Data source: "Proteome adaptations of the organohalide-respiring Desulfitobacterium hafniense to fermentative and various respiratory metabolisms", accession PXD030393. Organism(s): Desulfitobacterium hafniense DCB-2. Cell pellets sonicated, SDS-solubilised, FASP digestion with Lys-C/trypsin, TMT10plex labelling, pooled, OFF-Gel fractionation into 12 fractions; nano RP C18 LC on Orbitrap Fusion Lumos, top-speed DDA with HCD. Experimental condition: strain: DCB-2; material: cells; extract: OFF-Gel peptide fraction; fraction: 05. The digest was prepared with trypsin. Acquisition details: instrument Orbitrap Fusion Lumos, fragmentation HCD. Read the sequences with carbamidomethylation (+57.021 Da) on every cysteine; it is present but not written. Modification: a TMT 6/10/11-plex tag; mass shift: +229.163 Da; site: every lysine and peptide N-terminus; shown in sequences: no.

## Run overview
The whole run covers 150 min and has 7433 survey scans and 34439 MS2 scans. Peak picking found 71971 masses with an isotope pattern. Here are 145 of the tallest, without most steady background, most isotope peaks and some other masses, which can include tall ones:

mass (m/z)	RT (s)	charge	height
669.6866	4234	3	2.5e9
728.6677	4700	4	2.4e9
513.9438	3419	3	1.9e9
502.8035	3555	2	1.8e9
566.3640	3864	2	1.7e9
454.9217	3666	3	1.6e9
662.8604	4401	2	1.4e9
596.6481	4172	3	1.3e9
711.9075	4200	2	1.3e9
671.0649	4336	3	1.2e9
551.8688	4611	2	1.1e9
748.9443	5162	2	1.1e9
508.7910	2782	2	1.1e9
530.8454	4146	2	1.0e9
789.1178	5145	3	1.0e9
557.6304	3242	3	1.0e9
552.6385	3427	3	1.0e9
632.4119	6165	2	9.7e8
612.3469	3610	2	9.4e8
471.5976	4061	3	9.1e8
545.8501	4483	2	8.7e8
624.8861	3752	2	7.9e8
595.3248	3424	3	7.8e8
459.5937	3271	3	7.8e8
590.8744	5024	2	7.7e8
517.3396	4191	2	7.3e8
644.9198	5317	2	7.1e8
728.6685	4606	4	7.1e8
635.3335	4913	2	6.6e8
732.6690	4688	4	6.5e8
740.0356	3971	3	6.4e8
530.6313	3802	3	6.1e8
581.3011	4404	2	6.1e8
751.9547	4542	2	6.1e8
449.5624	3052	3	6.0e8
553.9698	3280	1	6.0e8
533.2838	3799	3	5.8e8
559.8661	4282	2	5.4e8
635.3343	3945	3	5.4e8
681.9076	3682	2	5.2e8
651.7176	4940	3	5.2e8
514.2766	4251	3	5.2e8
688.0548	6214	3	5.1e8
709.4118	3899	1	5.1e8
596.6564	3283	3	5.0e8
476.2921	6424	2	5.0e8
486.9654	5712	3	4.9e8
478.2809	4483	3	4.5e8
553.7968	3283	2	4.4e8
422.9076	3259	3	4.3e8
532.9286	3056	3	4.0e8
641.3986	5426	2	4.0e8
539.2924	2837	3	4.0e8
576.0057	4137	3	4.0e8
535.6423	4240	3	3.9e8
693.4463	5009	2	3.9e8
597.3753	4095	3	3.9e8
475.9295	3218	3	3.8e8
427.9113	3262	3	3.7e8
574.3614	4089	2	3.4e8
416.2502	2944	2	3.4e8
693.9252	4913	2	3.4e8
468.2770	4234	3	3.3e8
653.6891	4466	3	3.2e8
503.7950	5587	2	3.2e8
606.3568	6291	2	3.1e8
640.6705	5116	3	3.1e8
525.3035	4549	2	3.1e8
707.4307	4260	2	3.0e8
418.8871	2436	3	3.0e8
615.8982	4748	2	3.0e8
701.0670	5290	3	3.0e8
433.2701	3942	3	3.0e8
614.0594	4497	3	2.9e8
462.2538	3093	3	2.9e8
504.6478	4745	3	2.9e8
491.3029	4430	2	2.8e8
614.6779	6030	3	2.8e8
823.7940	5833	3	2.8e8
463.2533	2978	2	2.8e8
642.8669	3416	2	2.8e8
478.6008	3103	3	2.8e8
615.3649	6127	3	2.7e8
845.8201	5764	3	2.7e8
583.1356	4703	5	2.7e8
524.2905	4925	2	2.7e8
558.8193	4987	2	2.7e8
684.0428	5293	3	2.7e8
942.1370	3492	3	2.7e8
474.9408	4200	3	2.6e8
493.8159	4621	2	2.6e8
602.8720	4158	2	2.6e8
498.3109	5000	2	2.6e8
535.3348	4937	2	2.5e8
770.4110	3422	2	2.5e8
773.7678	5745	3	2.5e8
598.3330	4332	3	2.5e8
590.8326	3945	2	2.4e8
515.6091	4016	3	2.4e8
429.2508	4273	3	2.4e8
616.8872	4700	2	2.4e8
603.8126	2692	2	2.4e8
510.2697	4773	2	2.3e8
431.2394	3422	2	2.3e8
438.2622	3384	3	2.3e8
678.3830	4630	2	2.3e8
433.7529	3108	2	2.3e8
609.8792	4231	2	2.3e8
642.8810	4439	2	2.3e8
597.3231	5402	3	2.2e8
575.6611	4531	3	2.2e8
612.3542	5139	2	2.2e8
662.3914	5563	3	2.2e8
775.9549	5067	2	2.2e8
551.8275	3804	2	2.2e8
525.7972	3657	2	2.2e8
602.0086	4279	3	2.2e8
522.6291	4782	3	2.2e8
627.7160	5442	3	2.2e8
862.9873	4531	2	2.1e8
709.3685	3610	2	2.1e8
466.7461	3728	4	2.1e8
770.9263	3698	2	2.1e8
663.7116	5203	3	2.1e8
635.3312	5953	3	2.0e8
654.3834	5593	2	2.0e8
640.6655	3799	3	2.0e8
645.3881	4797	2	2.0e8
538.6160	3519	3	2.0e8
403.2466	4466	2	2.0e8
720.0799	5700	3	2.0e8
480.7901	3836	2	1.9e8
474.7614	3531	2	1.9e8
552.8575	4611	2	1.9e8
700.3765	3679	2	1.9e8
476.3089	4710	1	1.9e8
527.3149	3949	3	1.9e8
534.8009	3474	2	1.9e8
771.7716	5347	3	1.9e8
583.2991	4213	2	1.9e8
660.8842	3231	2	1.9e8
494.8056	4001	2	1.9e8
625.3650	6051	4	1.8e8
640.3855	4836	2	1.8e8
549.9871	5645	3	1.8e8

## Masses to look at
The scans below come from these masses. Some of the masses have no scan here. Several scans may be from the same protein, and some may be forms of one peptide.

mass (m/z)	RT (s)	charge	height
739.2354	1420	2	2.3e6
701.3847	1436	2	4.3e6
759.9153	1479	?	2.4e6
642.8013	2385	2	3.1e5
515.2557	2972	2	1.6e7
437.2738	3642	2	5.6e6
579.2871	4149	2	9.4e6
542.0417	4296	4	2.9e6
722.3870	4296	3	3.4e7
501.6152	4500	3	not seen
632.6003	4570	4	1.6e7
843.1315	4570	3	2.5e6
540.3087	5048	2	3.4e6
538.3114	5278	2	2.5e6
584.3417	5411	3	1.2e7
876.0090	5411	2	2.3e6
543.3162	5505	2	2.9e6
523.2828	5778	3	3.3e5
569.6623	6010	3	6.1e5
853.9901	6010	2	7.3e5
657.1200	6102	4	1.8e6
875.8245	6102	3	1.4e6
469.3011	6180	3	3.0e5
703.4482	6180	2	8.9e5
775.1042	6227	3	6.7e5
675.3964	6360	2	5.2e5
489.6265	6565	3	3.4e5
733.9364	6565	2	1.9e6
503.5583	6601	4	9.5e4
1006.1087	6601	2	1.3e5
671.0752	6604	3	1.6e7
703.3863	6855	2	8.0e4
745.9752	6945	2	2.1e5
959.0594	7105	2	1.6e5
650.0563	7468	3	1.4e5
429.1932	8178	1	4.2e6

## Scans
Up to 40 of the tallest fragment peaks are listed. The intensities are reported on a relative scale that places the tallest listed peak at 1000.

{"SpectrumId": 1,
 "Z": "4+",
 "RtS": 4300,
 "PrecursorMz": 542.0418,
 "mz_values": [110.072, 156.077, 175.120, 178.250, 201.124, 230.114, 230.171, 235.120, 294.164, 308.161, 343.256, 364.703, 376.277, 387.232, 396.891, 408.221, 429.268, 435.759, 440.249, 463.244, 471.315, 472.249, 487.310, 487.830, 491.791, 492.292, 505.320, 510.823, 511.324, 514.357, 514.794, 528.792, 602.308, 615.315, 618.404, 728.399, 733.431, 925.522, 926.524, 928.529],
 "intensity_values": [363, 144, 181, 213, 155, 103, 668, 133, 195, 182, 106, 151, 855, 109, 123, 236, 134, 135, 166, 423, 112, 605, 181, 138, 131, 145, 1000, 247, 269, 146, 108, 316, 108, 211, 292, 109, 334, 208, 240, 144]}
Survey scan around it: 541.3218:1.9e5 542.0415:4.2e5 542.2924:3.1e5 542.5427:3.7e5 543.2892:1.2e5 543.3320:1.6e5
Labelled peaks: y2 505.320 | y1 376.277 | cleaved tag 230.171 | b6^2 472.249 | b6-H2O^2 463.244 | Imm-H 110.072 | y4 733.431 | b7^2 528.792 | y3 618.404 | b5^2 408.221 | b3 615.315 | b3^2 308.161 | y2-H2O 487.310 | int. LS 201.124 | b4^2 364.703 | b4 728.399 | b8^2 602.308 | int. TQ 230.114
Top candidate: M(+15.99)THLSQLM(+15.99)TQDIEK
Confidence: confident
Also possible: n/a
From: DNA topoisomerase (ATP-hydrolyzing) (Dhaf_2677, B8FW91)

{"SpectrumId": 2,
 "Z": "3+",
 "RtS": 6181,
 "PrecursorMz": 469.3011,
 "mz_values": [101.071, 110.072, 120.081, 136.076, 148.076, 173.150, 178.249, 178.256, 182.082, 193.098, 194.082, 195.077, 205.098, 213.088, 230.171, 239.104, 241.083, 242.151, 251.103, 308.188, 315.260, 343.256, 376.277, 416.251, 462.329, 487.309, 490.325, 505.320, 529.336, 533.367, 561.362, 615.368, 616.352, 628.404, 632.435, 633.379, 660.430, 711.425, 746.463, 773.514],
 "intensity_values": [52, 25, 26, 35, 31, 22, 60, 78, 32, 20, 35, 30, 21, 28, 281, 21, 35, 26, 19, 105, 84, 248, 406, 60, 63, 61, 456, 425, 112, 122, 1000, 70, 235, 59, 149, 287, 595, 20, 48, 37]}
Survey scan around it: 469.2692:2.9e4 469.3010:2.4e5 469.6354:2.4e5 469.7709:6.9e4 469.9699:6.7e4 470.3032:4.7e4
Labelled peaks: b3 561.362 | b4 660.430 | b2 490.325 | y2 505.320 | y1 376.277 | y3 633.379 | cleaved tag 230.171 | b1 343.256 | y3-NH3 616.352 | a4 632.435 | a3 533.367 | y3-H2O^2 308.188 | a1 315.260 | y3-H2O 615.368 | a2 462.329 | y2-H2O 487.309 | Imm-Q 101.071 | y4 746.463 | b5 773.514 | int. IQ 242.151 | Imm-F 120.081
Top candidate: LFAVIQEK
Confidence: confident
Also possible: n/a
From: Carbon monoxide dehydrogenase (Dhaf_3792, B8FRP8)

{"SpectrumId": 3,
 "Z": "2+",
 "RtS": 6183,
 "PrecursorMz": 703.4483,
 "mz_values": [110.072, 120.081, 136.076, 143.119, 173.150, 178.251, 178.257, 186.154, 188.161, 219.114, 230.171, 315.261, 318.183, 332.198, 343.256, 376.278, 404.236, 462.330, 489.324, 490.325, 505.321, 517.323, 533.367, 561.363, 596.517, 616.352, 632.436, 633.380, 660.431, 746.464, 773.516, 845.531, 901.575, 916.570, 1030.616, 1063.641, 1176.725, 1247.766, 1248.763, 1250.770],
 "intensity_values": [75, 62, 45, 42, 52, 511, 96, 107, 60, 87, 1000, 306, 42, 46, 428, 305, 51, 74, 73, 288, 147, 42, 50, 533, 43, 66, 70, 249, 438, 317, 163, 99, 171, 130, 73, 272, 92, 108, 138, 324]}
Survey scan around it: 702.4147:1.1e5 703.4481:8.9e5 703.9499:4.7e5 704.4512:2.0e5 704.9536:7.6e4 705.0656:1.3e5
Same neutral mass as scan 2, at another charge and at about the same time. Recurring here: that scan's b2, b3, b4, b5, y1, y2, y3 and y4.
Labelled peaks: cleaved tag 230.171 | b3 561.363 | b4 660.431 | b1 343.256 | y4 746.464 | a1 315.261 | y1 376.278 | b2 490.325 | y7 1063.641 | y3 633.380 | b6 901.575 | b5 773.516 | y2 505.321 | y6 916.570 | y5 845.531 | int. FA 219.114 | a2 462.330 | b7 1030.616 | a4 632.436 | y3-NH3 616.352 | Imm-F 120.081 | a3 533.367 | int. FAV 318.183
Top candidate: LFAVIQEK
Confidence: confident
Also possible: n/a
From: Carbon monoxide dehydrogenase (Dhaf_3792, B8FRP8)

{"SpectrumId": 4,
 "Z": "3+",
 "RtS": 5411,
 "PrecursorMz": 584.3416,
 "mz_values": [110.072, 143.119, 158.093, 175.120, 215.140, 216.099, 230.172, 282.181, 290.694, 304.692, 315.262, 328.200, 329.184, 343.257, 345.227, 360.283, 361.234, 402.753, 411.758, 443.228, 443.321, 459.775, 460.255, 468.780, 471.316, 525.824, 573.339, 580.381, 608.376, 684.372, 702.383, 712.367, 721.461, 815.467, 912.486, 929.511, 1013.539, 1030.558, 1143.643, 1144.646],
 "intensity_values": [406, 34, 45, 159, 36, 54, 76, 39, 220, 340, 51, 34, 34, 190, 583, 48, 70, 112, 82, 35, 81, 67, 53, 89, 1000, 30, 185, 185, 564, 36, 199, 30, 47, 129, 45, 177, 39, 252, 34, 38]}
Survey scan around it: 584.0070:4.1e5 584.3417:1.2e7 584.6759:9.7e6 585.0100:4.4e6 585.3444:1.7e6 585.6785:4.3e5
Labelled peaks: b2 471.316 | y3 345.227 | b3 608.376 | Imm-H 110.072 | b3^2 304.692 | y9 1030.558 | y6 702.383 | b1 343.257 | y5 573.339 | a3 580.381 | y8 929.511 | y1 175.120 | y7 815.467 | b5-H2O^2 402.753 | b6^2 468.780 | b5^2 411.758 | a2 443.321 | cleaved tag 230.172 | b4^2 361.234 | b6-H2O^2 459.775 | int. TN 216.099 | y4 460.255 | a1 315.262 | b4 721.461 | y8-NH3 912.486 | y1-NH3 158.093 | y9-NH3 1013.539 | y10+i 1144.646 | int. LT 215.140 | y6-H2O 684.372 | y4-NH3 443.228 | y10 1143.643 | y3-NH3 328.200 | int. LTN 329.184
Top candidate: LQHLTNLELDGIR
Confidence: confident
Also possible: n/a
From: DNA topoisomerase (ATP-hydrolyzing) (Dhaf_2677, B8FW91)

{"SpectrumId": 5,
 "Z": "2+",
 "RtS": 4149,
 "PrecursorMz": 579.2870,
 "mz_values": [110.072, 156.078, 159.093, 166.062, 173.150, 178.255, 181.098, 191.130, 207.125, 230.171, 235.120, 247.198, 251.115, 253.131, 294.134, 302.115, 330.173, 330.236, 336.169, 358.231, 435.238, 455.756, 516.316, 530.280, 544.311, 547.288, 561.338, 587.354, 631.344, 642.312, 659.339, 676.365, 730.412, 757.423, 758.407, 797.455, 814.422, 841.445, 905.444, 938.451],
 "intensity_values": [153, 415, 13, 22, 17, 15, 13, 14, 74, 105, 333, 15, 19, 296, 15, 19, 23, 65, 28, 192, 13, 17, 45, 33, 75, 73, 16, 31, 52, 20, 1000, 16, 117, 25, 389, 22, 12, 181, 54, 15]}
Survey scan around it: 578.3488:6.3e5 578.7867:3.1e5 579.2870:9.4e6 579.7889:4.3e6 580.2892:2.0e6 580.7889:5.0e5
Labelled peaks: b3 659.339 | y1 156.078 | b4 758.407 | y2-H2O 235.120 | y2 253.131 | b1 358.231 | b5-CH4SO 841.445 | Imm-H 110.072 | a4 730.412 | cleaved tag 230.171 | b2 544.311 | parent-CH4SO^2 547.288 | a1 330.236 | b5 905.444 | a3 631.344 | a2 516.316 | y3-CH4SO 336.169 | b3-NH3 642.312 | int. WD 302.115 | y4-CH4SO 435.238 | Imm-W 159.093
Top candidate: QWDVM(+15.99)PH
Confidence: confident
Also possible: n/a
From: Carbon monoxide dehydrogenase (Dhaf_3792, B8FRP8)

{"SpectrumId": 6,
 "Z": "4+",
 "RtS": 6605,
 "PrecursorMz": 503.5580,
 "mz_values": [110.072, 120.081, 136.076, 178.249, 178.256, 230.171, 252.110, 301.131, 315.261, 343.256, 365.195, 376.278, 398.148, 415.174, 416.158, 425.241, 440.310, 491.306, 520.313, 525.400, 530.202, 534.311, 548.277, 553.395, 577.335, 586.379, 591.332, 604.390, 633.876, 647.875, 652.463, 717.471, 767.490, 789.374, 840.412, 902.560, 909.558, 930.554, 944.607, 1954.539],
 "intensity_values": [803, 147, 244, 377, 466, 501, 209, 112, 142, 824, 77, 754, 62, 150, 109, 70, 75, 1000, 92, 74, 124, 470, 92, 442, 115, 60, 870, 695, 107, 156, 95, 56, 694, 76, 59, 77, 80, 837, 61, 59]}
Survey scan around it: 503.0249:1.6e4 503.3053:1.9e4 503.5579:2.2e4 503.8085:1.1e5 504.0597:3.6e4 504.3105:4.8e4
Labelled peaks: y2 491.306 | b8^2 591.332 | b6 930.554 | b1 343.256 | Imm-H 110.072 | y1 376.278 | y3 604.390 | b5 767.490 | cleaved tag 230.171 | b7^2 534.311 | b3 553.395 | Imm-Y 136.076 | int. HN 252.110 | b9^2 647.875 | int. YHN 415.174 | a1 315.261 | int. DYHN 530.202 | int. YH 301.131 | int. DYH 416.158 | b4 652.463 | a6 902.560 | int. HNL 365.195 | b2 440.310 | a3 525.400 | int. PLVD 425.241 | y6 944.607 | y3-H2O 586.379 | y4 717.471
Top candidate: LPLVDYHNLILDK
Confidence: confident
Also possible: n/a
From: FAD:protein FMN transferase (Dhaf_1504, B8FP31)

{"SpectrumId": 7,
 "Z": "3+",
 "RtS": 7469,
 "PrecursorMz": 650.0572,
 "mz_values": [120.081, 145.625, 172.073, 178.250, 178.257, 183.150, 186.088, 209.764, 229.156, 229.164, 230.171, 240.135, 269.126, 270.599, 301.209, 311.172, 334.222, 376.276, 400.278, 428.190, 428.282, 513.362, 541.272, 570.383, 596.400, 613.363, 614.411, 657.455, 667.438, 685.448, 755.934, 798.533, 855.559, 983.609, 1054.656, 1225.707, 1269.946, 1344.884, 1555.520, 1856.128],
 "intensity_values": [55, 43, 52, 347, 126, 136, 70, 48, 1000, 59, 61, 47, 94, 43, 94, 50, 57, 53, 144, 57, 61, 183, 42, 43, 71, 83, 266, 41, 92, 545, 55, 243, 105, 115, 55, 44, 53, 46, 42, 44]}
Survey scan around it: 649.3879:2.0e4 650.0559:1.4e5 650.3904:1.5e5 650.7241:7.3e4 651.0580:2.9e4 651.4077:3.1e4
Labelled peaks: y2 229.156 | b5 685.448 | b4 614.411 | b6 798.533 | b3 513.362 | b2 400.278 | b8 983.609 | b7 855.559 | b1 301.209 | int. NGP 269.126 | b5-H2O 667.438 | b4-H2O 596.400 | int. GQ 186.088 | cleaved tag 230.171 | b9 1054.656 | int. NG 172.073 | b11 1225.707 | a5 657.455
Top candidate: AVLTAIGQANGLNGPLPL
Confidence: confident
Also possible: n/a
From: Carbon monoxide dehydrogenase (Dhaf_3792, B8FRP8)

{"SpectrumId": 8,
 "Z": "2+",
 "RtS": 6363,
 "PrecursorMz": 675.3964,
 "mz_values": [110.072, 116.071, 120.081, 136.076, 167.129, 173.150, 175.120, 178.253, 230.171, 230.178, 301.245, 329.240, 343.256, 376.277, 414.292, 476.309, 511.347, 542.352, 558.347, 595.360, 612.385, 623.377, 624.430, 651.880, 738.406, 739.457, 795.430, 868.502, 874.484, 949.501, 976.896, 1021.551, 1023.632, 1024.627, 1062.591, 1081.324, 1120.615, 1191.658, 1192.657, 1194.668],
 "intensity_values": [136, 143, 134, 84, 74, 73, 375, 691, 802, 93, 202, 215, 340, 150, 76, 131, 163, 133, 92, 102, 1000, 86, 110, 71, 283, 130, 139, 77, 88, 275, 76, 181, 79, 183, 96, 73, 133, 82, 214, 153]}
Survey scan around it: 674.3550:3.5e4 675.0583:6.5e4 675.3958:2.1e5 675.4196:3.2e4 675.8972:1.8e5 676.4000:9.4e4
Labelled peaks: y6 612.385 | cleaved tag 230.171 | y1 175.120 | b4 738.406 | b7 949.501 | b1 329.240 | a1 301.245 | y9 1021.551 | b5 795.430 | Imm-F 120.081 | b2 476.309 | y6-NH3 595.360 | b8 1062.591 | y8 874.484 | b3 623.377
Top candidate: VFFDGPGLIR
Confidence: confident
Also possible: n/a
From: tRNA(Ile)-lysidine synthase (tilS, B8FZC9)

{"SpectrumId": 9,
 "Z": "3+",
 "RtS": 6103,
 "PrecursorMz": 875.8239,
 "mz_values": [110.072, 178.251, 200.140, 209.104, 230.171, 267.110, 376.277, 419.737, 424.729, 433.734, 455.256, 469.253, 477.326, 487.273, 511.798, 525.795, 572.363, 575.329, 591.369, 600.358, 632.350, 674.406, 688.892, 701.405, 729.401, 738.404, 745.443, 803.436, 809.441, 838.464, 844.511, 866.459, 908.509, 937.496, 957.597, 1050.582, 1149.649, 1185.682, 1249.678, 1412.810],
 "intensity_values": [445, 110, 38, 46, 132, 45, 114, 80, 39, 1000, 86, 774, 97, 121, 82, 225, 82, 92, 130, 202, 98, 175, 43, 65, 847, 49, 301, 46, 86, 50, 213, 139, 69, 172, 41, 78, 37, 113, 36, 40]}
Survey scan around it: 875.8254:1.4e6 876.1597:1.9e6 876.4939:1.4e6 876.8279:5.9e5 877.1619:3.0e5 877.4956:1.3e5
Labelled peaks: b6^2 433.734 | b5 729.401 | b7^2 469.253 | Imm-H 110.072 | y5-CH4SO 745.443 | b8^2 525.795 | y6-CH4SO 844.511 | b4 600.358 | y4-CH4SO 674.406 | b7 937.496 | b6 866.459 | cleaved tag 230.171 | y3 591.369 | b3 487.273 | y1 376.277 | y10-CH4SO 1185.682 | b10^2 632.350 | y2 477.326 | b9^2 575.329 | y5 809.441 | a4 572.363 | b8 1050.582 | y6 908.509 | a5 701.405 | a6 838.464 | y4 738.404 | int. HA 209.104 | int. EH 267.110 | b11^2 688.892 | y7-CH4SO 957.597 | y12-CH4SO 1412.810 | b6-H2O^2 424.729 | b9 1149.649 | y10 1249.678
Top candidate: EAGIEHAIVNLGGNIVAM(+15.99)NTK
Confidence: confident
Also possible: n/a
From: FAD:protein FMN transferase (Dhaf_1504, B8FP31)

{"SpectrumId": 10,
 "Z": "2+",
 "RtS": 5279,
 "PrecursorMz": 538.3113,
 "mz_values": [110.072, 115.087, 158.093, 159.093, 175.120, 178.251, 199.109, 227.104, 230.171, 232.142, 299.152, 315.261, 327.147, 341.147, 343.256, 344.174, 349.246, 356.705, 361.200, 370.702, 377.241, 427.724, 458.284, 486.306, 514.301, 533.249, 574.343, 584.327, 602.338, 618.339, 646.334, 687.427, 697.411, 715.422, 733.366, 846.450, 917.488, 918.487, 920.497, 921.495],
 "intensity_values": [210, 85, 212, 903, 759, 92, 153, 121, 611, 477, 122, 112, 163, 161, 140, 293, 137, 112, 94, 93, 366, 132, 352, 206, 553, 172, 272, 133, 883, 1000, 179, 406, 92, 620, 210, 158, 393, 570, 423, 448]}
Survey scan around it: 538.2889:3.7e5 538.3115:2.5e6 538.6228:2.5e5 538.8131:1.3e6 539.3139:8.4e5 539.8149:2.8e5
Labelled peaks: y5 618.339 | Imm-W 159.093 | b4 602.338 | y1 175.120 | b5 715.422 | cleaved tag 230.171 | a5 687.427 | b2 458.284 | y2-NH3 344.174 | a4 574.343 | y1-NH3 158.093 | y6 733.366 | b1 343.256 | b4-H2O 584.327 | a1 315.261 | y2 361.200 | b5-H2O 697.411
Top candidate: LDGSLWR
Confidence: confident
Also possible: n/a
From: FAD:protein FMN transferase (Dhaf_1504, B8FP31)

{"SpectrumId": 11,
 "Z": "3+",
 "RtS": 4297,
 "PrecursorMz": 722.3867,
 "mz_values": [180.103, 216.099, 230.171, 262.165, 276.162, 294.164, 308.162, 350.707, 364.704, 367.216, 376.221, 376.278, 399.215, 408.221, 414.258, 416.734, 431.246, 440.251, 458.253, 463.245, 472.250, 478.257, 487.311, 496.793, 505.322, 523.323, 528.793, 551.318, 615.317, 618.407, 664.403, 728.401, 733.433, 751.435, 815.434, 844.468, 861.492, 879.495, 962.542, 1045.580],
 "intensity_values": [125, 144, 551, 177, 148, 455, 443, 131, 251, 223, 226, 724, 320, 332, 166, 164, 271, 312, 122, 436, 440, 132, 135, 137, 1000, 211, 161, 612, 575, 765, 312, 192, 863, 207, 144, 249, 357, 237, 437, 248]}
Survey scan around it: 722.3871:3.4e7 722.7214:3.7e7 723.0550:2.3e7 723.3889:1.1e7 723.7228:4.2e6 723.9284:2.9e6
The same neutral mass as scan 1, in a different charge state and at about the same time. Shared peaks include scan 1's b4^2, b5^2, b6^2, b7^2, y1, y2, y3 and y4.
Labelled peaks: y2 505.322 | y4 733.433 | y3 618.407 | y1 376.278 | b3-CH4SO 551.318 | b3 615.317 | cleaved tag 230.171 | b3^2 308.162 | b6^2 472.250 | y6 962.542 | b6-H2O^2 463.245 | y5 861.492 | b5^2 408.221 | b5-H2O^2 399.215 | b4-CH4SO 664.403 | b4^2 364.704 | y5-NH3 844.468 | y7-CH4SO 1045.580 | b6-CH4SO 879.495 | b5-CH4SO 751.435 | b4 728.401 | b2-CH4SO 414.258 | b7^2 528.793 | int. SQ 216.099 | b5 815.434 | y2-H2O 487.311 | b2 478.257
Top candidate: M(+15.99)THLSQLM(+15.99)TQDIEK
Confidence: confident
Also possible: n/a
From: DNA topoisomerase (ATP-hydrolyzing) (Dhaf_2677, B8FW91)

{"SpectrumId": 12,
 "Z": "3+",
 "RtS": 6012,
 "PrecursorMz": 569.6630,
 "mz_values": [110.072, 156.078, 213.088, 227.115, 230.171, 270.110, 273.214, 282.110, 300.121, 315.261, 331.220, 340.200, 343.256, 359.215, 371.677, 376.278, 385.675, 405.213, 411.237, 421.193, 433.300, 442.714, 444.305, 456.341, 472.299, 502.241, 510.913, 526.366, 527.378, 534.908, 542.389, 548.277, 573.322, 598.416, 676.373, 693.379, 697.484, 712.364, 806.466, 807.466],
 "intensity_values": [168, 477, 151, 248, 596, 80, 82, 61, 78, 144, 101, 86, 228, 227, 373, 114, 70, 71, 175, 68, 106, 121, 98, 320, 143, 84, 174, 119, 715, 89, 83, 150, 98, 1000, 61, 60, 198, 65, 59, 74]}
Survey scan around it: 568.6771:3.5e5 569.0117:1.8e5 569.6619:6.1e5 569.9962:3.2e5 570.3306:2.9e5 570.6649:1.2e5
Labelled peaks: b4 598.416 | b3 527.378 | cleaved tag 230.171 | y1 156.078 | b2 456.341 | y2 227.115 | b1 343.256 | b5 697.484 | y4 411.237 | Imm-H 110.072 | int. PD 213.088 | a1 315.261 | y3 340.200 | int. GPD 270.110 | int. PDS 300.121 | y8^2 405.213 | y7 712.364 | int. PDS-H2O 282.110
Top candidate: ILAAVSGGPDSVALAH
Confidence: confident
Also possible: n/a
From: tRNA(Ile)-lysidine synthase (tilS, B8FZC9)

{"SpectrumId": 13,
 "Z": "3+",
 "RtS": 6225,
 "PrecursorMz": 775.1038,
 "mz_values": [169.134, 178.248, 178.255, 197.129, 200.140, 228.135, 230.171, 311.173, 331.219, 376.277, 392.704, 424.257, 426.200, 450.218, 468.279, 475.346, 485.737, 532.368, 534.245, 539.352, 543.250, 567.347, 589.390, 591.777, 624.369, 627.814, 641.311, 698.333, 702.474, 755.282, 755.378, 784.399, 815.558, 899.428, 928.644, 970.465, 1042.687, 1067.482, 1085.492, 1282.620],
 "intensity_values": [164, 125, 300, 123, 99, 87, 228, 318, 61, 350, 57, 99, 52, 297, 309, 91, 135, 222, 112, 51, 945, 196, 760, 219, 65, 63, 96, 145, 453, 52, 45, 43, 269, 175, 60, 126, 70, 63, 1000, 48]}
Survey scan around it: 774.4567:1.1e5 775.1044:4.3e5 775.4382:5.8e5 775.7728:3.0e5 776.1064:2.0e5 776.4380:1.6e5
Labelled peaks: b8 1085.492 | b8^2 543.250 | y4 589.390 | y5 702.474 | y1 376.277 | int. PVN 311.173 | b2 468.279 | b6^2 450.218 | y6 815.558 | cleaved tag 230.171 | y3 532.368 | b9^2 591.777 | b3 567.347 | b6 899.428 | int. PV-CO 169.134 | b11^2 698.333 | b7^2 485.737 | b7 970.465 | int. PV 197.129 | b8-H2O^2 534.245 | int. NI-CO 200.140 | int. PVNI 424.257 | b10^2 641.311 | y2 475.346 | int. NI 228.135 | y8 1042.687 | b4 624.369 | b8-H2O 1067.482 | b1 331.219 | y7 928.644 | b5^2 392.704 | int. DPVN 426.200 | a3 539.352 | b5 784.399
Top candidate: THVGCDADPVNILLGGVK
Confidence: confident
Also possible: n/a
From: Carbon monoxide dehydrogenase (Dhaf_3792, B8FRP8)

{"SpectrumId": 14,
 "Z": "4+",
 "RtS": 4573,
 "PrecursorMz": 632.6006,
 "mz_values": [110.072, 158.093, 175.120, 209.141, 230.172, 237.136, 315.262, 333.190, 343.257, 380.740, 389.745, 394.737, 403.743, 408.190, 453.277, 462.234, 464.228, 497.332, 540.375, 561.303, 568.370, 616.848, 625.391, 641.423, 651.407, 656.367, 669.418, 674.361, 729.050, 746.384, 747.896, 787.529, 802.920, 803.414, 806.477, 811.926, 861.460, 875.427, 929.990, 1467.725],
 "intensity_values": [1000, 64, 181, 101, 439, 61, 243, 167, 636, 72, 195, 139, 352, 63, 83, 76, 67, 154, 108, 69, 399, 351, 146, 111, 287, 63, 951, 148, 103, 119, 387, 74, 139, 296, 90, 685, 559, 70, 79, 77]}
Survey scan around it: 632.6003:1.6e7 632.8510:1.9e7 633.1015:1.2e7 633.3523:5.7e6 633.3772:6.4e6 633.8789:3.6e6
Labelled peaks: Imm-H 110.072 | b5 669.418 | y12^2 811.926 | b1 343.257 | y13^2 861.460 | cleaved tag 230.172 | b4 568.370 | y11^2 747.896 | b6^2 403.743 | y9^2 616.848 | y12-NH3^2 803.414 | b5-H2O 651.407 | a1 315.262 | y1 175.120 | y3 333.190 | b3 497.332 | y10^2 674.361 | y12-H2O^2 802.920 | b6-H2O^2 394.737 | y7 746.384 | a5 641.423 | a4 540.375 | y18^3 729.050 | int. HV-CO 209.141 | b6 806.477 | b7^2 453.277 | y14^2 929.990 | y4 462.234 | y8 875.427 | y5 561.303 | int. PGATH 464.228 | y1-NH3 158.093 | b14^3 656.367 | int. HV 237.136
Top candidate: IPGATHVQFDKENAVESAR
Confidence: confident
Also possible: n/a
From: Carbon monoxide dehydrogenase (Dhaf_3792, B8FRP8)

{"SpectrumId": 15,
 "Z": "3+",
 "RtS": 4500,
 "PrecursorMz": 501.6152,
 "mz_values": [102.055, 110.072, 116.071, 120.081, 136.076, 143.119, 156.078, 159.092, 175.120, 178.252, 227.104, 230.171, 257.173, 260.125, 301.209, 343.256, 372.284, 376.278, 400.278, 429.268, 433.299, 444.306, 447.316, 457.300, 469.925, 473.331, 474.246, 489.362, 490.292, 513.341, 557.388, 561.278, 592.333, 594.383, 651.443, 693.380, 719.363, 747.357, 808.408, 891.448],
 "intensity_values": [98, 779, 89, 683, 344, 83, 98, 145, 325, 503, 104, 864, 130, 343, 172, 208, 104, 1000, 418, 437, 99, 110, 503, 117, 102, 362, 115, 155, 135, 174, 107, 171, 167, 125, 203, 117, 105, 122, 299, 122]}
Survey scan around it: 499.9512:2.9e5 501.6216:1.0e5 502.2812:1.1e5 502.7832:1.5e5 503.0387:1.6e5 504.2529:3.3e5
Labelled peaks: y1 376.278 | cleaved tag 230.171 | Imm-F 120.081 | y2 447.316 | b2 429.268 | Imm-Y 136.076 | b5 808.408 | b1 301.209 | b3 592.333 | y3 594.383 | b6-H2O 891.448 | b4 693.380
Top candidate: AQYTDTFAK
Confidence: confident
Also possible: n/a
From: Transcriptional regulator, TetR family (Dhaf_2656, B8FW70)

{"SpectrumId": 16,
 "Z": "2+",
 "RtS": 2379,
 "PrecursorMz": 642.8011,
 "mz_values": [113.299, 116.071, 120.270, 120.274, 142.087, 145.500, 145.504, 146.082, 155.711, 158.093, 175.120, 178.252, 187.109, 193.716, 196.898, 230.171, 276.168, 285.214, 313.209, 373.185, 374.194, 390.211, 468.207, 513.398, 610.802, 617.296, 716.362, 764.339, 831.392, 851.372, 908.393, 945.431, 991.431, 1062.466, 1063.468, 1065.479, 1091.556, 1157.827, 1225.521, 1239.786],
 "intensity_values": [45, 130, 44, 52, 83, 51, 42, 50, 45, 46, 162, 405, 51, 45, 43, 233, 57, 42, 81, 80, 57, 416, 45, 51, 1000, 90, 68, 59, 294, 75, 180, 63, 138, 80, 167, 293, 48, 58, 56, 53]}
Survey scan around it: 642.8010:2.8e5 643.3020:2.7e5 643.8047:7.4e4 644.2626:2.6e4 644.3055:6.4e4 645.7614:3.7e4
Labelled peaks: parent-CH4SO^2 610.802 | y3 390.211 | b6-CH4SO 831.392 | cleaved tag 230.171 | y8 908.393 | y1 175.120 | b7-H2O 991.431 | b4-CH4SO 617.296 | y3-NH3 373.185 | y7 851.372 | b5-CH4SO 716.362 | b7-CH4SO 945.431 | y6 764.339 | y2 276.168 | y1-NH3 158.093
Top candidate: M(+15.99)GSCVDNTR
Confidence: confident
Also possible: n/a
From: Carbon monoxide dehydrogenase (Dhaf_3792, B8FRP8)

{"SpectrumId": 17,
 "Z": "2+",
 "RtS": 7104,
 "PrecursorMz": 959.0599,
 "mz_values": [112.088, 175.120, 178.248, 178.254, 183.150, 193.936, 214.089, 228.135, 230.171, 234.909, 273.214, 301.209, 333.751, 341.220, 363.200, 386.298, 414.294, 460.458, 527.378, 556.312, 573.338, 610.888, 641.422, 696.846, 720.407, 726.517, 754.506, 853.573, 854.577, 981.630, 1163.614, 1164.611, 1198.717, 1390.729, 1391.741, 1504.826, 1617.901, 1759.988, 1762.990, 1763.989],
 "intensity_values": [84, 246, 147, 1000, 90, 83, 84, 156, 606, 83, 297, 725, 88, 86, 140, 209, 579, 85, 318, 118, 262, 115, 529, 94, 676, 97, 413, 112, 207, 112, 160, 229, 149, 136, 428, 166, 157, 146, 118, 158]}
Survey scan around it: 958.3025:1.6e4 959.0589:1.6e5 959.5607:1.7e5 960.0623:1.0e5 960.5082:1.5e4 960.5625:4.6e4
Labelled peaks: b1 301.209 | y6 720.407 | cleaved tag 230.171 | b2 414.294 | b4 641.422 | b5 754.506 | b3 527.378 | a1 273.214 | y5 573.338 | y1 175.120 | y10+i 1164.611 | a2 386.298 | y10 1163.614 | int. LN 228.135 | y3 363.200 | y12 1390.729 | y5-NH3 556.312 | b7 981.630 | b6 853.573 | int. LLN 341.220 | Imm-R-NH3 112.088
Top candidate: ALLNIVQTDFPITSR
Confidence: confident
Also possible: n/a
From: siroheme decarboxylase (Dhaf_3349, B8G2L7)

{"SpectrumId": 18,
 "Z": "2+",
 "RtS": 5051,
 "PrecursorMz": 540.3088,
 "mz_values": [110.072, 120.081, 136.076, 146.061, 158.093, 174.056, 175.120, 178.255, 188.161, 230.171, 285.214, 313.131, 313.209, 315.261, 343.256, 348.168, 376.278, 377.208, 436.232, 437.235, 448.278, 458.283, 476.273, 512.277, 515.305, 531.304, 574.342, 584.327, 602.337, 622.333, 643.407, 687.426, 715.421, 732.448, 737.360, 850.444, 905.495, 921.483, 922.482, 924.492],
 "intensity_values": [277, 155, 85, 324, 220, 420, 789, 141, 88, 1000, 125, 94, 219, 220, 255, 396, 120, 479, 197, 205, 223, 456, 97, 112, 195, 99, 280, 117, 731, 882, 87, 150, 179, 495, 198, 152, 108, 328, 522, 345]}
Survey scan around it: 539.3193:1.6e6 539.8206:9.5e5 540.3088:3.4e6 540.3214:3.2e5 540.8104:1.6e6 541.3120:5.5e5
Against scan 10, the neutral mass is about 4.00 Da heavier. The peaks in common include that scan's b1, b2, b4, b5 and y1. Shifted by that mass: scan 10's y5 to 622.333, y6 to 737.360.
Labelled peaks: cleaved tag 230.171 | y5 622.333 | y1 175.120 | b4 602.337 | b2 458.283 | y2-NH3 348.168 | a4 574.342 | b1 343.256 | y1-NH3 158.093 | a1 315.261 | y6 737.360 | b3 515.305 | b5 715.421 | a5 687.426 | b4-H2O 584.327 | b6 905.495 | parent-H2O^2 531.304
Top candidate: LDGSLW(+3.99)R
Confidence: probable
Also possible: n/a
From: FAD:protein FMN transferase (Dhaf_1504, B8FP31)

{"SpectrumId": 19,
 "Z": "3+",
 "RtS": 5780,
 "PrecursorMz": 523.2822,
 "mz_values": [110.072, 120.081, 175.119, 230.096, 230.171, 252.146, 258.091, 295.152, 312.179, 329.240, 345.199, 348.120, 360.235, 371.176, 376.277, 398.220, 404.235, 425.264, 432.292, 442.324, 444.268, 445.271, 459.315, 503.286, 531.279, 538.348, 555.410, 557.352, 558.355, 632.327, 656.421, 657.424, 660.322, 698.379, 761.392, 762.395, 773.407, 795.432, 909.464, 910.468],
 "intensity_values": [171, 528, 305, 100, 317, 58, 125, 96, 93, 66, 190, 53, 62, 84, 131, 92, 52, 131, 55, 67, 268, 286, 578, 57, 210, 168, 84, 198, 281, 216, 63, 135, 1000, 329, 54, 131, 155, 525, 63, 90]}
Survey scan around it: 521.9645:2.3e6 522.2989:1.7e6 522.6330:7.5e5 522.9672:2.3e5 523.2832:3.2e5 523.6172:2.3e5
Labelled peaks: b3 660.322 | y6 795.432 | y5 698.379 | cleaved tag 230.171 | y1 175.119 | a3 632.327 | b2 531.279 | b1 345.199 | Imm-H 110.072 | y4 538.348 | b4 773.407 | y3 425.264 | int. PC 258.091 | int. PC-CO 230.096 | y2-NH3 295.152 | y2 312.179 | y6^2 398.220 | int. IPC 371.176 | a2 503.286
Top candidate: DWEIPCLIHR
Confidence: confident
Also possible: n/a
From: tRNA(Ile)-lysidine synthase (tilS, B8FZC9)

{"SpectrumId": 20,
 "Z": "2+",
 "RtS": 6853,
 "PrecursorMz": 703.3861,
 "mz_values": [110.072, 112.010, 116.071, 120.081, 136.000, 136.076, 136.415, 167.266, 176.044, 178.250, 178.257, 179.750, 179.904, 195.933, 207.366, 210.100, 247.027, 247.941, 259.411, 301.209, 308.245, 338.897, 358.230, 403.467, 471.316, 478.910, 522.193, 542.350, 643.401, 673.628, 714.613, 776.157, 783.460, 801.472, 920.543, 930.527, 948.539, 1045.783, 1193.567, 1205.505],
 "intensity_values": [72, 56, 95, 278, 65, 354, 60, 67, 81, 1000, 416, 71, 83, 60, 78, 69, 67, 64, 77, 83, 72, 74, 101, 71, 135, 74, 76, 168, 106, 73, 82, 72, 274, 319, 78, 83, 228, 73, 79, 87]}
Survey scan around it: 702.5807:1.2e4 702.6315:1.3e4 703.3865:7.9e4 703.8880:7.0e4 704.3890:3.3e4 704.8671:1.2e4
Labelled peaks: Imm-Y 136.076 | b7 801.472 | Imm-F 120.081 | b7-H2O 783.460 | b8 948.539 | b4 542.350 | b3 471.316 | b5 643.401 | b2 358.230 | b8-H2O 930.527 | b1 301.209 | a8 920.543
Top candidate: AGIATGTFYLY
Confidence: confident
Also possible: n/a
From: Transcriptional regulator, TetR family (Dhaf_2656, B8FW70)

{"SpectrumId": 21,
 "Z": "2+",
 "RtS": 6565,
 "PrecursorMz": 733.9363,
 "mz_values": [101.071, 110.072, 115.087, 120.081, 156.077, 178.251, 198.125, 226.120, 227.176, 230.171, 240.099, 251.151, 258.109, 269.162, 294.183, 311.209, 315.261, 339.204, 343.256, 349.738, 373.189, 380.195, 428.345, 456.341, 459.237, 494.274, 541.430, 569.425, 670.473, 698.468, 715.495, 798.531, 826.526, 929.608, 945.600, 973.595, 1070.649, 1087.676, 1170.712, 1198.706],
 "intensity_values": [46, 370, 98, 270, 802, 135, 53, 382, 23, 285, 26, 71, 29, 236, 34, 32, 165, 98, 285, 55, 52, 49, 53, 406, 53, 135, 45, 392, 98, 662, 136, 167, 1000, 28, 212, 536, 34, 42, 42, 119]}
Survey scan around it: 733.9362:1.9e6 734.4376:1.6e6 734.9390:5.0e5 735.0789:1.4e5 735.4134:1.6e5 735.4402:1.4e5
Labelled peaks: b5 826.526 | y1 156.077 | b4 698.468 | b6 973.595 | b2 456.341 | b3 569.425 | int. PQ 226.120 | Imm-H 110.072 | cleaved tag 230.171 | b1 343.256 | Imm-F 120.081 | y2 269.162 | a6 945.600 | a5 798.531 | a1 315.261 | y4 494.274 | b8 1198.706 | a4 670.473 | int. PQI 339.204 | y2-H2O 251.151 | a2 428.345 | int. PQ-CO 198.125 | int. QFP 373.189 | y3-NH3 380.195 | Imm-Q 101.071 | a3 541.430 | a8 1170.712 | b7 1070.649 | int. EQ 258.109 | int. EQ-H2O 240.099 | int. LL 227.176
Top candidate: ILLEQFPQIH
Confidence: confident
Also possible: n/a
From: Transcriptional regulator, TetR family (Dhaf_2656, B8FW70)

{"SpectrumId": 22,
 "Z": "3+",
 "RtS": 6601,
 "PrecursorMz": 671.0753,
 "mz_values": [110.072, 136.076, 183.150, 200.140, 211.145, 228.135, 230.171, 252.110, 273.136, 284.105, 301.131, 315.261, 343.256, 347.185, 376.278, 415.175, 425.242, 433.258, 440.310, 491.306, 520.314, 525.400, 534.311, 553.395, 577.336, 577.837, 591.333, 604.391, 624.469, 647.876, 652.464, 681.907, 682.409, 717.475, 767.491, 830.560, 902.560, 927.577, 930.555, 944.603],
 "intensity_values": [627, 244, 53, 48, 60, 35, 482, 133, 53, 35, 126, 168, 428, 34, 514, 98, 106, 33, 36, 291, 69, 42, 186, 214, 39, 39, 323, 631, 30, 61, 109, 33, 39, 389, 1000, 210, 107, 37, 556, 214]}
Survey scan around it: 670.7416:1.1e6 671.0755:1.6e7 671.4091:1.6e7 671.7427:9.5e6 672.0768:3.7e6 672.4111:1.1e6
Same neutral mass as scan 6, at another charge and at about the same time. Recurring here: that scan's b7^2, b8^2, b9^2, y1, y2, y3, y4 and y6.
Labelled peaks: b5 767.491 | y3 604.391 | Imm-H 110.072 | b6 930.555 | y1 376.278 | cleaved tag 230.171 | b1 343.256 | y4 717.475 | b8^2 591.333 | y2 491.306 | Imm-Y 136.076 | b3 553.395 | y6 944.603 | y5 830.560 | b7^2 534.311 | a1 315.261 | int. HN 252.110 | int. YH 301.131 | b4 652.464 | a6 902.560 | int. PLVD 425.242 | int. YHN 415.175 | b9^2 647.876 | int. PL 211.145 | int. YH-CO 273.136 | int. PL-CO 183.150 | int. NL-CO 200.140 | a3 525.400 | y6-NH3 927.577 | b2 440.310 | int. NL 228.135 | a4 624.469
Top candidate: LPLVDYHNLILDK
Confidence: confident
Also possible: n/a
From: FAD:protein FMN transferase (Dhaf_1504, B8FP31)

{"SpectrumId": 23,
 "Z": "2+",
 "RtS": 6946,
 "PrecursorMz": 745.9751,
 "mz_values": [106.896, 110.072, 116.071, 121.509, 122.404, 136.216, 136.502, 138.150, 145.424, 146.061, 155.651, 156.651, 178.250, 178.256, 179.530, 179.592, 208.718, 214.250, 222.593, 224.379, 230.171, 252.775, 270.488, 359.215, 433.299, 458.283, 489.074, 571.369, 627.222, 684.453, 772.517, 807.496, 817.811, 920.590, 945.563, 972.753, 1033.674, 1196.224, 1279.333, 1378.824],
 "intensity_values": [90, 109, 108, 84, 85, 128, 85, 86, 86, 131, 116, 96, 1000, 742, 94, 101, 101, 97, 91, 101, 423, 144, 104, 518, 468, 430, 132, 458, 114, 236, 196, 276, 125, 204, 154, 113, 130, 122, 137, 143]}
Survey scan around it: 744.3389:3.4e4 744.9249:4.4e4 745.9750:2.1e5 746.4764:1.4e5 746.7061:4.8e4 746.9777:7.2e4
Labelled peaks: b1 359.215 | y2 433.299 | b3 571.369 | b2 458.283 | cleaved tag 230.171 | y5 807.496 | b4 684.453 | y6 920.590 | b6 945.563 | y7 1033.674
Top candidate: EVILAW(+3.99)IGK
Confidence: probable
Also possible: n/a
From: Transcriptional regulator, TetR family (Dhaf_2656, B8FW70)

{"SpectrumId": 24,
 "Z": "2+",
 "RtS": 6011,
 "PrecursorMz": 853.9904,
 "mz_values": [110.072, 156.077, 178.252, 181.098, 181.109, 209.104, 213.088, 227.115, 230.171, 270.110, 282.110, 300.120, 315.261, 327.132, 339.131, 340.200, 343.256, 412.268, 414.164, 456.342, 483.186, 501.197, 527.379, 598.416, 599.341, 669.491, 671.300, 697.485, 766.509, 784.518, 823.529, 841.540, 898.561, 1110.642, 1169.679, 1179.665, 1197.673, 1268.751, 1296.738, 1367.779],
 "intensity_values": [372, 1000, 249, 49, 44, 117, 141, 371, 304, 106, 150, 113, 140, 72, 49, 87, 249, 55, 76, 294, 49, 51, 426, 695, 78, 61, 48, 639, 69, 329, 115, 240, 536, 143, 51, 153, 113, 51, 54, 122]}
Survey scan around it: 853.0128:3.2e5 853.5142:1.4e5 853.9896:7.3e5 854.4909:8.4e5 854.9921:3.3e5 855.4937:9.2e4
Same neutral mass as scan 12, at another charge and at about the same time. Shared peaks include scan 12's b1, b2, b3, b4, b5, y1, y2 and y3.
Labelled peaks: y1 156.077 | b4 598.416 | b5 697.485 | b8 898.561 | b3 527.379 | Imm-H 110.072 | y2 227.115 | b6 784.518 | cleaved tag 230.171 | b2 456.342 | b1 343.256 | b7 841.540 | b11-H2O 1179.665 | int. PDS-H2O 282.110 | b10 1110.642 | int. PD 213.088 | a1 315.261 | b13 1367.779 | y2-H2O 209.104 | b7-H2O 823.529 | b11 1197.673 | int. PDS 300.120 | int. GPD 270.110 | y3 340.200 | int. GGPD 327.132 | b6-H2O 766.509 | a5 669.491 | b12 1296.738 | a12 1268.751 | a11 1169.679
Top candidate: ILAAVSGGPDSVALAH
Confidence: confident
Also possible: n/a
From: tRNA(Ile)-lysidine synthase (tilS, B8FZC9)

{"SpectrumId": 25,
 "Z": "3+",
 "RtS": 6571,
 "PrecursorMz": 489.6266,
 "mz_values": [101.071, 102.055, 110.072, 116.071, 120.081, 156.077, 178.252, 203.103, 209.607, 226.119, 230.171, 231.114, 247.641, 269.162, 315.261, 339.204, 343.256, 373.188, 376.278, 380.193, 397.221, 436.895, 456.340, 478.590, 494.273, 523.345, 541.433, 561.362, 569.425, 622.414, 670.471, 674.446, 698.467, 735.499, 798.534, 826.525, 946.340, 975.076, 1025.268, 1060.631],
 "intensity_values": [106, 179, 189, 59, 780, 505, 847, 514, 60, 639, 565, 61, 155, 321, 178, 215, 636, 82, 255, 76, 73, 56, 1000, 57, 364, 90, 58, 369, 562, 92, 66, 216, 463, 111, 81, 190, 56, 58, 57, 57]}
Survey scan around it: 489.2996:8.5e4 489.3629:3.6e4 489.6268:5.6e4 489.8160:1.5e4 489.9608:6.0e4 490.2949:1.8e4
The same neutral mass as scan 21, in a different charge state and at about the same time. Shared peaks include that scan's b1, b2, b3, b4, b5, y1, y2 and y4.
Labelled peaks: b2 456.340 | Imm-F 120.081 | int. PQ 226.119 | b1 343.256 | cleaved tag 230.171 | b3 569.425 | y1 156.077 | b4 698.467 | y4 494.273 | y2 269.162 | int. PQI 339.204 | b5 826.525 | Imm-H 110.072 | Imm-E 102.055 | a1 315.261 | y4^2 247.641 | Imm-Q 101.071 | int. QFP 373.188 | a5 798.534 | y3-NH3 380.193 | y3 397.221 | a4 670.471 | a3 541.433
Top candidate: ILLEQFPQIH
Confidence: confident
Also possible: n/a
From: Transcriptional regulator, TetR family (Dhaf_2656, B8FW70)

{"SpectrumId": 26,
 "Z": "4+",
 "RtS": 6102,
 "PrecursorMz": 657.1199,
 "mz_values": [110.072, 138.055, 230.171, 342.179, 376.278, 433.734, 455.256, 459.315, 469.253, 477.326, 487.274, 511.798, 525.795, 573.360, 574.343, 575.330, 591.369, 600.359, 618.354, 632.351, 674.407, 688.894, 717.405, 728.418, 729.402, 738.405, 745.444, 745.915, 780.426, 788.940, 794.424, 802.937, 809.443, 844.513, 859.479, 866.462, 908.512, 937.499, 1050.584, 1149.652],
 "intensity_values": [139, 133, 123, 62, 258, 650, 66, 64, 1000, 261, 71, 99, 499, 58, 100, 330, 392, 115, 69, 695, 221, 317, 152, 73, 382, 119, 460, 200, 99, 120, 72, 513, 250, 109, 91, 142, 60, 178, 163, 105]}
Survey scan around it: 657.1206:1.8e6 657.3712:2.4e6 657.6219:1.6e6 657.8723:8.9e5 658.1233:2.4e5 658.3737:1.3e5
The same neutral mass as scan 9, at another charge and at about the same time. The peaks in common include that scan's b10^2, b11^2, y1, y2, y3, y4, y5 and y6.
Labelled peaks: b7^2 469.253 | b10^2 632.351 | b6^2 433.734 | b14^2 802.937 | b8^2 525.795 | y5-CH4SO 745.444 | y3 591.369 | b5 729.402 | b9^2 575.330 | b11^2 688.894 | y2 477.326 | y1 376.278 | y5 809.443 | y4-CH4SO 674.407 | b13^2 745.915 | b7 937.499 | b8 1050.584 | b12^2 717.405 | b6 866.462 | Imm-H 110.072 | cleaved tag 230.171 | y4 738.405 | b4 600.359 | y6-CH4SO 844.513 | b9 1149.652 | y3-NH3 574.343 | b15^2 859.479 | b14-NH3^2 794.424 | b3 487.274 | y2-H2O 459.315 | int. NLGG 342.179 | y6 908.512 | y3-H2O 573.360
Top candidate: EAGIEHAIVNLGGNIVAM(+15.99)NTK
Confidence: confident
Also possible: n/a
From: FAD:protein FMN transferase (Dhaf_1504, B8FP31)

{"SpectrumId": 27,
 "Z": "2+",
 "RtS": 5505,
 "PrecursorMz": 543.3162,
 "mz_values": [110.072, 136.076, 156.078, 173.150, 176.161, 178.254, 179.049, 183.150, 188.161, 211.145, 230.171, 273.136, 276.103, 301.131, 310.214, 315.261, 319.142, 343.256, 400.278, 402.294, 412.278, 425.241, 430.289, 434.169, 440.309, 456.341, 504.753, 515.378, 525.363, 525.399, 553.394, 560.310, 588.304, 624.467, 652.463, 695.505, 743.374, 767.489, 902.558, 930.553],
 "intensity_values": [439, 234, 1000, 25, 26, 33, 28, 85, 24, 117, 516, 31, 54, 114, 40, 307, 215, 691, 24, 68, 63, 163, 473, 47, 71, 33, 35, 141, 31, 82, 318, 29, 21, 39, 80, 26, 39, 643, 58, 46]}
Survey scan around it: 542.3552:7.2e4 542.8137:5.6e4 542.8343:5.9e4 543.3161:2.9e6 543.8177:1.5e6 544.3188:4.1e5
Relative to scan 6, this peptide measures about 925.59 Da lighter. Shared peaks include that scan's b1, b2, b3, b4, b5 and b6.
Labelled peaks: y1 156.078 | b1 343.256 | b5 767.489 | cleaved tag 230.171 | Imm-H 110.072 | b3 553.394 | a1 315.261 | Imm-Y 136.076 | y2 319.142 | int. PLVD 425.241 | int. PL 211.145 | y2-H2O 301.131 | int. PL-CO 183.150 | a3 525.399 | b4 652.463 | b2 440.309 | a6 902.558 | y3 434.169 | b6 930.553 | int. PLV 310.214 | a4 624.467 | y6 743.374 | int. PLVDY 588.304
Top candidate: LPLVDYH
Confidence: confident
Also possible: n/a
From: FAD:protein FMN transferase (Dhaf_1504, B8FP31)

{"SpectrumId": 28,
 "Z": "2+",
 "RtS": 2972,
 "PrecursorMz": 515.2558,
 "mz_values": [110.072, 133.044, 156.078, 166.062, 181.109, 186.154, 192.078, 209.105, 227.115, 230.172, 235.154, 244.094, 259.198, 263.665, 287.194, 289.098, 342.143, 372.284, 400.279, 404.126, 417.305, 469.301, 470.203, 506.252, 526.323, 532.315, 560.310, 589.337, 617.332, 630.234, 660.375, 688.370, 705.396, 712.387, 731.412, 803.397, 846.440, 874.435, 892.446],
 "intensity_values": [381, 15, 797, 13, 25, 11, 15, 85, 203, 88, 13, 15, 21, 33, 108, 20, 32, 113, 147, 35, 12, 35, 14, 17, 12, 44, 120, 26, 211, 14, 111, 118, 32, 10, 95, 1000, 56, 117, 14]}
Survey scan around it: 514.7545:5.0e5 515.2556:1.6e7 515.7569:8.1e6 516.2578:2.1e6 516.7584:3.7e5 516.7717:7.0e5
Labelled peaks: b6 803.397 | y1 156.078 | Imm-H 110.072 | b4 617.332 | y2 227.115 | b2 400.279 | b3 560.310 | b5 688.370 | b7 874.435 | a2 372.284 | a5 660.375 | b1 287.194 | cleaved tag 230.172 | y2-H2O 209.105 | a7 846.440 | a3 532.315 | int. CGAD 404.126 | y3 342.143 | a4 589.337 | a1 259.198 | int. CGA 289.098 | parent-H2O^2 506.252 | int. GAD 244.094 | Imm-C(cam) 133.044 | y5 470.203 | y6 630.234
Top candidate: GICGADAH
Confidence: confident
Also possible: n/a
From: Carbon monoxide dehydrogenase (Dhaf_3792, B8FRP8)

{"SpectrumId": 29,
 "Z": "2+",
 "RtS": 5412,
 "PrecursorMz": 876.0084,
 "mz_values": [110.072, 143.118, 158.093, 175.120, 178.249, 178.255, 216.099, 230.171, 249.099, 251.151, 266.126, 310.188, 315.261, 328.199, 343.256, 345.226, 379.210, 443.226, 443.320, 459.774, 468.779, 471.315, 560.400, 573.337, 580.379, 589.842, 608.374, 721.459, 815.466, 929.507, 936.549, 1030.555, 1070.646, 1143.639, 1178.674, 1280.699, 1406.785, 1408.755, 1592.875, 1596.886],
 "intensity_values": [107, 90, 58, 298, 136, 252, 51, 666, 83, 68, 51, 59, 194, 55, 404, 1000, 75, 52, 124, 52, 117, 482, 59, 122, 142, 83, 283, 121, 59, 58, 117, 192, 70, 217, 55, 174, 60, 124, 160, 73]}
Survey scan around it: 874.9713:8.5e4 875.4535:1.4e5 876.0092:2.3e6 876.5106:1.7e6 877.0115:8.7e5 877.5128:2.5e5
Same neutral mass as scan 4, in a different charge state and at about the same time. Recurring here: that scan's b6^2, y1, y3, y5, y7, y8, y9 and y10.
Labelled peaks: y3 345.226 | cleaved tag 230.171 | b2 471.315 | b1 343.256 | y1 175.120 | b3 608.374 | y10 1143.639 | a1 315.261 | y9 1030.555 | y11 1280.699 | a3 580.379 | a2 443.320 | y12 1408.755 | y5 573.337 | b4 721.459 | b6 936.549 | b6^2 468.779 | Imm-H 110.072 | b8^2 589.842 | int. QHL 379.210 | int. HL 251.151 | b10 1406.785 | y7 815.466 | y8 929.507 | y1-NH3 158.093 | y3-NH3 328.199 | b8 1178.674 | b6-H2O^2 459.774 | y4-NH3 443.226 | int. TN 216.099 | int. QH 266.126
Top candidate: LQHLTNLELDGIR
Confidence: confident
Also possible: n/a
From: DNA topoisomerase (ATP-hydrolyzing) (Dhaf_2677, B8FW91)

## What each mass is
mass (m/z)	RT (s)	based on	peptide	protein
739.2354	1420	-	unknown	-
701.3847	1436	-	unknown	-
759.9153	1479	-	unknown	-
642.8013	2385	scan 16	M(+15.99)GSCVDNTR	Carbon monoxide dehydrogenase (B8FRP8)
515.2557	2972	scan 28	GICGADAH	Carbon monoxide dehydrogenase (B8FRP8)
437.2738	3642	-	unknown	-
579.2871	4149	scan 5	QWDVM(+15.99)PH	Carbon monoxide dehydrogenase (B8FRP8)
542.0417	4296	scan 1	M(+15.99)THLSQLM(+15.99)TQDIEK	DNA topoisomerase (ATP-hydrolyzing) (B8FW91)
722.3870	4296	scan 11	M(+15.99)THLSQLM(+15.99)TQDIEK	DNA topoisomerase (ATP-hydrolyzing) (B8FW91)
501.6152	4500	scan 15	AQYTDTFAK	Transcriptional regulator, TetR family (B8FW70)
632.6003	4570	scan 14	IPGATHVQFDKENAVESAR	Carbon monoxide dehydrogenase (B8FRP8)
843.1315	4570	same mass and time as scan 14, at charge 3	IPGATHVQFDKENAVESAR	Carbon monoxide dehydrogenase (B8FRP8)
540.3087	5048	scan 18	LDGSLW(+3.99)R	FAD:protein FMN transferase (B8FP31)
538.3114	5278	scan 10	LDGSLWR	FAD:protein FMN transferase (B8FP31)
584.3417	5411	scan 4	LQHLTNLELDGIR	DNA topoisomerase (ATP-hydrolyzing) (B8FW91)
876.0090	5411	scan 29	LQHLTNLELDGIR	DNA topoisomerase (ATP-hydrolyzing) (B8FW91)
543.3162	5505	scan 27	LPLVDYH	FAD:protein FMN transferase (B8FP31)
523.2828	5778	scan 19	DWEIPCLIHR	tilS
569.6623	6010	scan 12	ILAAVSGGPDSVALAH	tilS
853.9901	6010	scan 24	ILAAVSGGPDSVALAH	tilS
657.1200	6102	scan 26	EAGIEHAIVNLGGNIVAM(+15.99)NTK	FAD:protein FMN transferase (B8FP31)
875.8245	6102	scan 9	EAGIEHAIVNLGGNIVAM(+15.99)NTK	FAD:protein FMN transferase (B8FP31)
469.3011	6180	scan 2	LFAVIQEK	Carbon monoxide dehydrogenase (B8FRP8)
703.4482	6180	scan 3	LFAVIQEK	Carbon monoxide dehydrogenase (B8FRP8)
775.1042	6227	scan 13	THVGCDADPVNILLGGVK	Carbon monoxide dehydrogenase (B8FRP8)
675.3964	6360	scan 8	VFFDGPGLIR	tilS
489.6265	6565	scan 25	ILLEQFPQIH	Transcriptional regulator, TetR family (B8FW70)
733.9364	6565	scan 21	ILLEQFPQIH	Transcriptional regulator, TetR family (B8FW70)
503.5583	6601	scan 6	LPLVDYHNLILDK	FAD:protein FMN transferase (B8FP31)
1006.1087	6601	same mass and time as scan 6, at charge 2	LPLVDYHNLILDK	FAD:protein FMN transferase (B8FP31)
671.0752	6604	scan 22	LPLVDYHNLILDK	FAD:protein FMN transferase (B8FP31)
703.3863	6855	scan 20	AGIATGTFYLY	Transcriptional regulator, TetR family (B8FW70)
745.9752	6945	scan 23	EVILAW(+3.99)IGK	Transcriptional regulator, TetR family (B8FW70)
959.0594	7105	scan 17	ALLNIVQTDFPITSR	siroheme decarboxylase (B8G2L7)
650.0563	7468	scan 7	AVLTAIGQANGLNGPLPL	Carbon monoxide dehydrogenase (B8FRP8)
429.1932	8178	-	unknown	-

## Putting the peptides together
- Scans 1, 4, 11 and 29: 2 peptides of DNA topoisomerase (ATP-hydrolyzing) (Dhaf_2677, B8FW91). These scans cover residues 127-140 and 429-441 of its 808 residues.
- Scans 2, 3, 5, 7, 13, 14, 16 and 28: 7 peptides of Carbon monoxide dehydrogenase (Dhaf_3792, B8FRP8). These scans cover residues 66-73, 178-184, 197-214, 359-377, 503-520, 524-532 and 622-629 of its 635 residues.
- Scans 6, 9, 10, 18, 22, 26 and 27: 4 peptides of FAD:protein FMN transferase (Dhaf_1504, B8FP31). These scans cover residues 158-170 and 204-231 of its 366 residues.
- Scans 8, 12, 19 and 24: 3 peptides of tRNA(Ile)-lysidine synthase (tilS, B8FZC9). These scans cover residues 20-35, 77-86 and 384-393 of its 472 residues.
- Scans 15, 20, 21, 23 and 25: 4 peptides of Transcriptional regulator, TetR family (Dhaf_2656, B8FW70). These scans cover residues 46-56, 84-92, 113-122 and 171-179 of its 212 residues.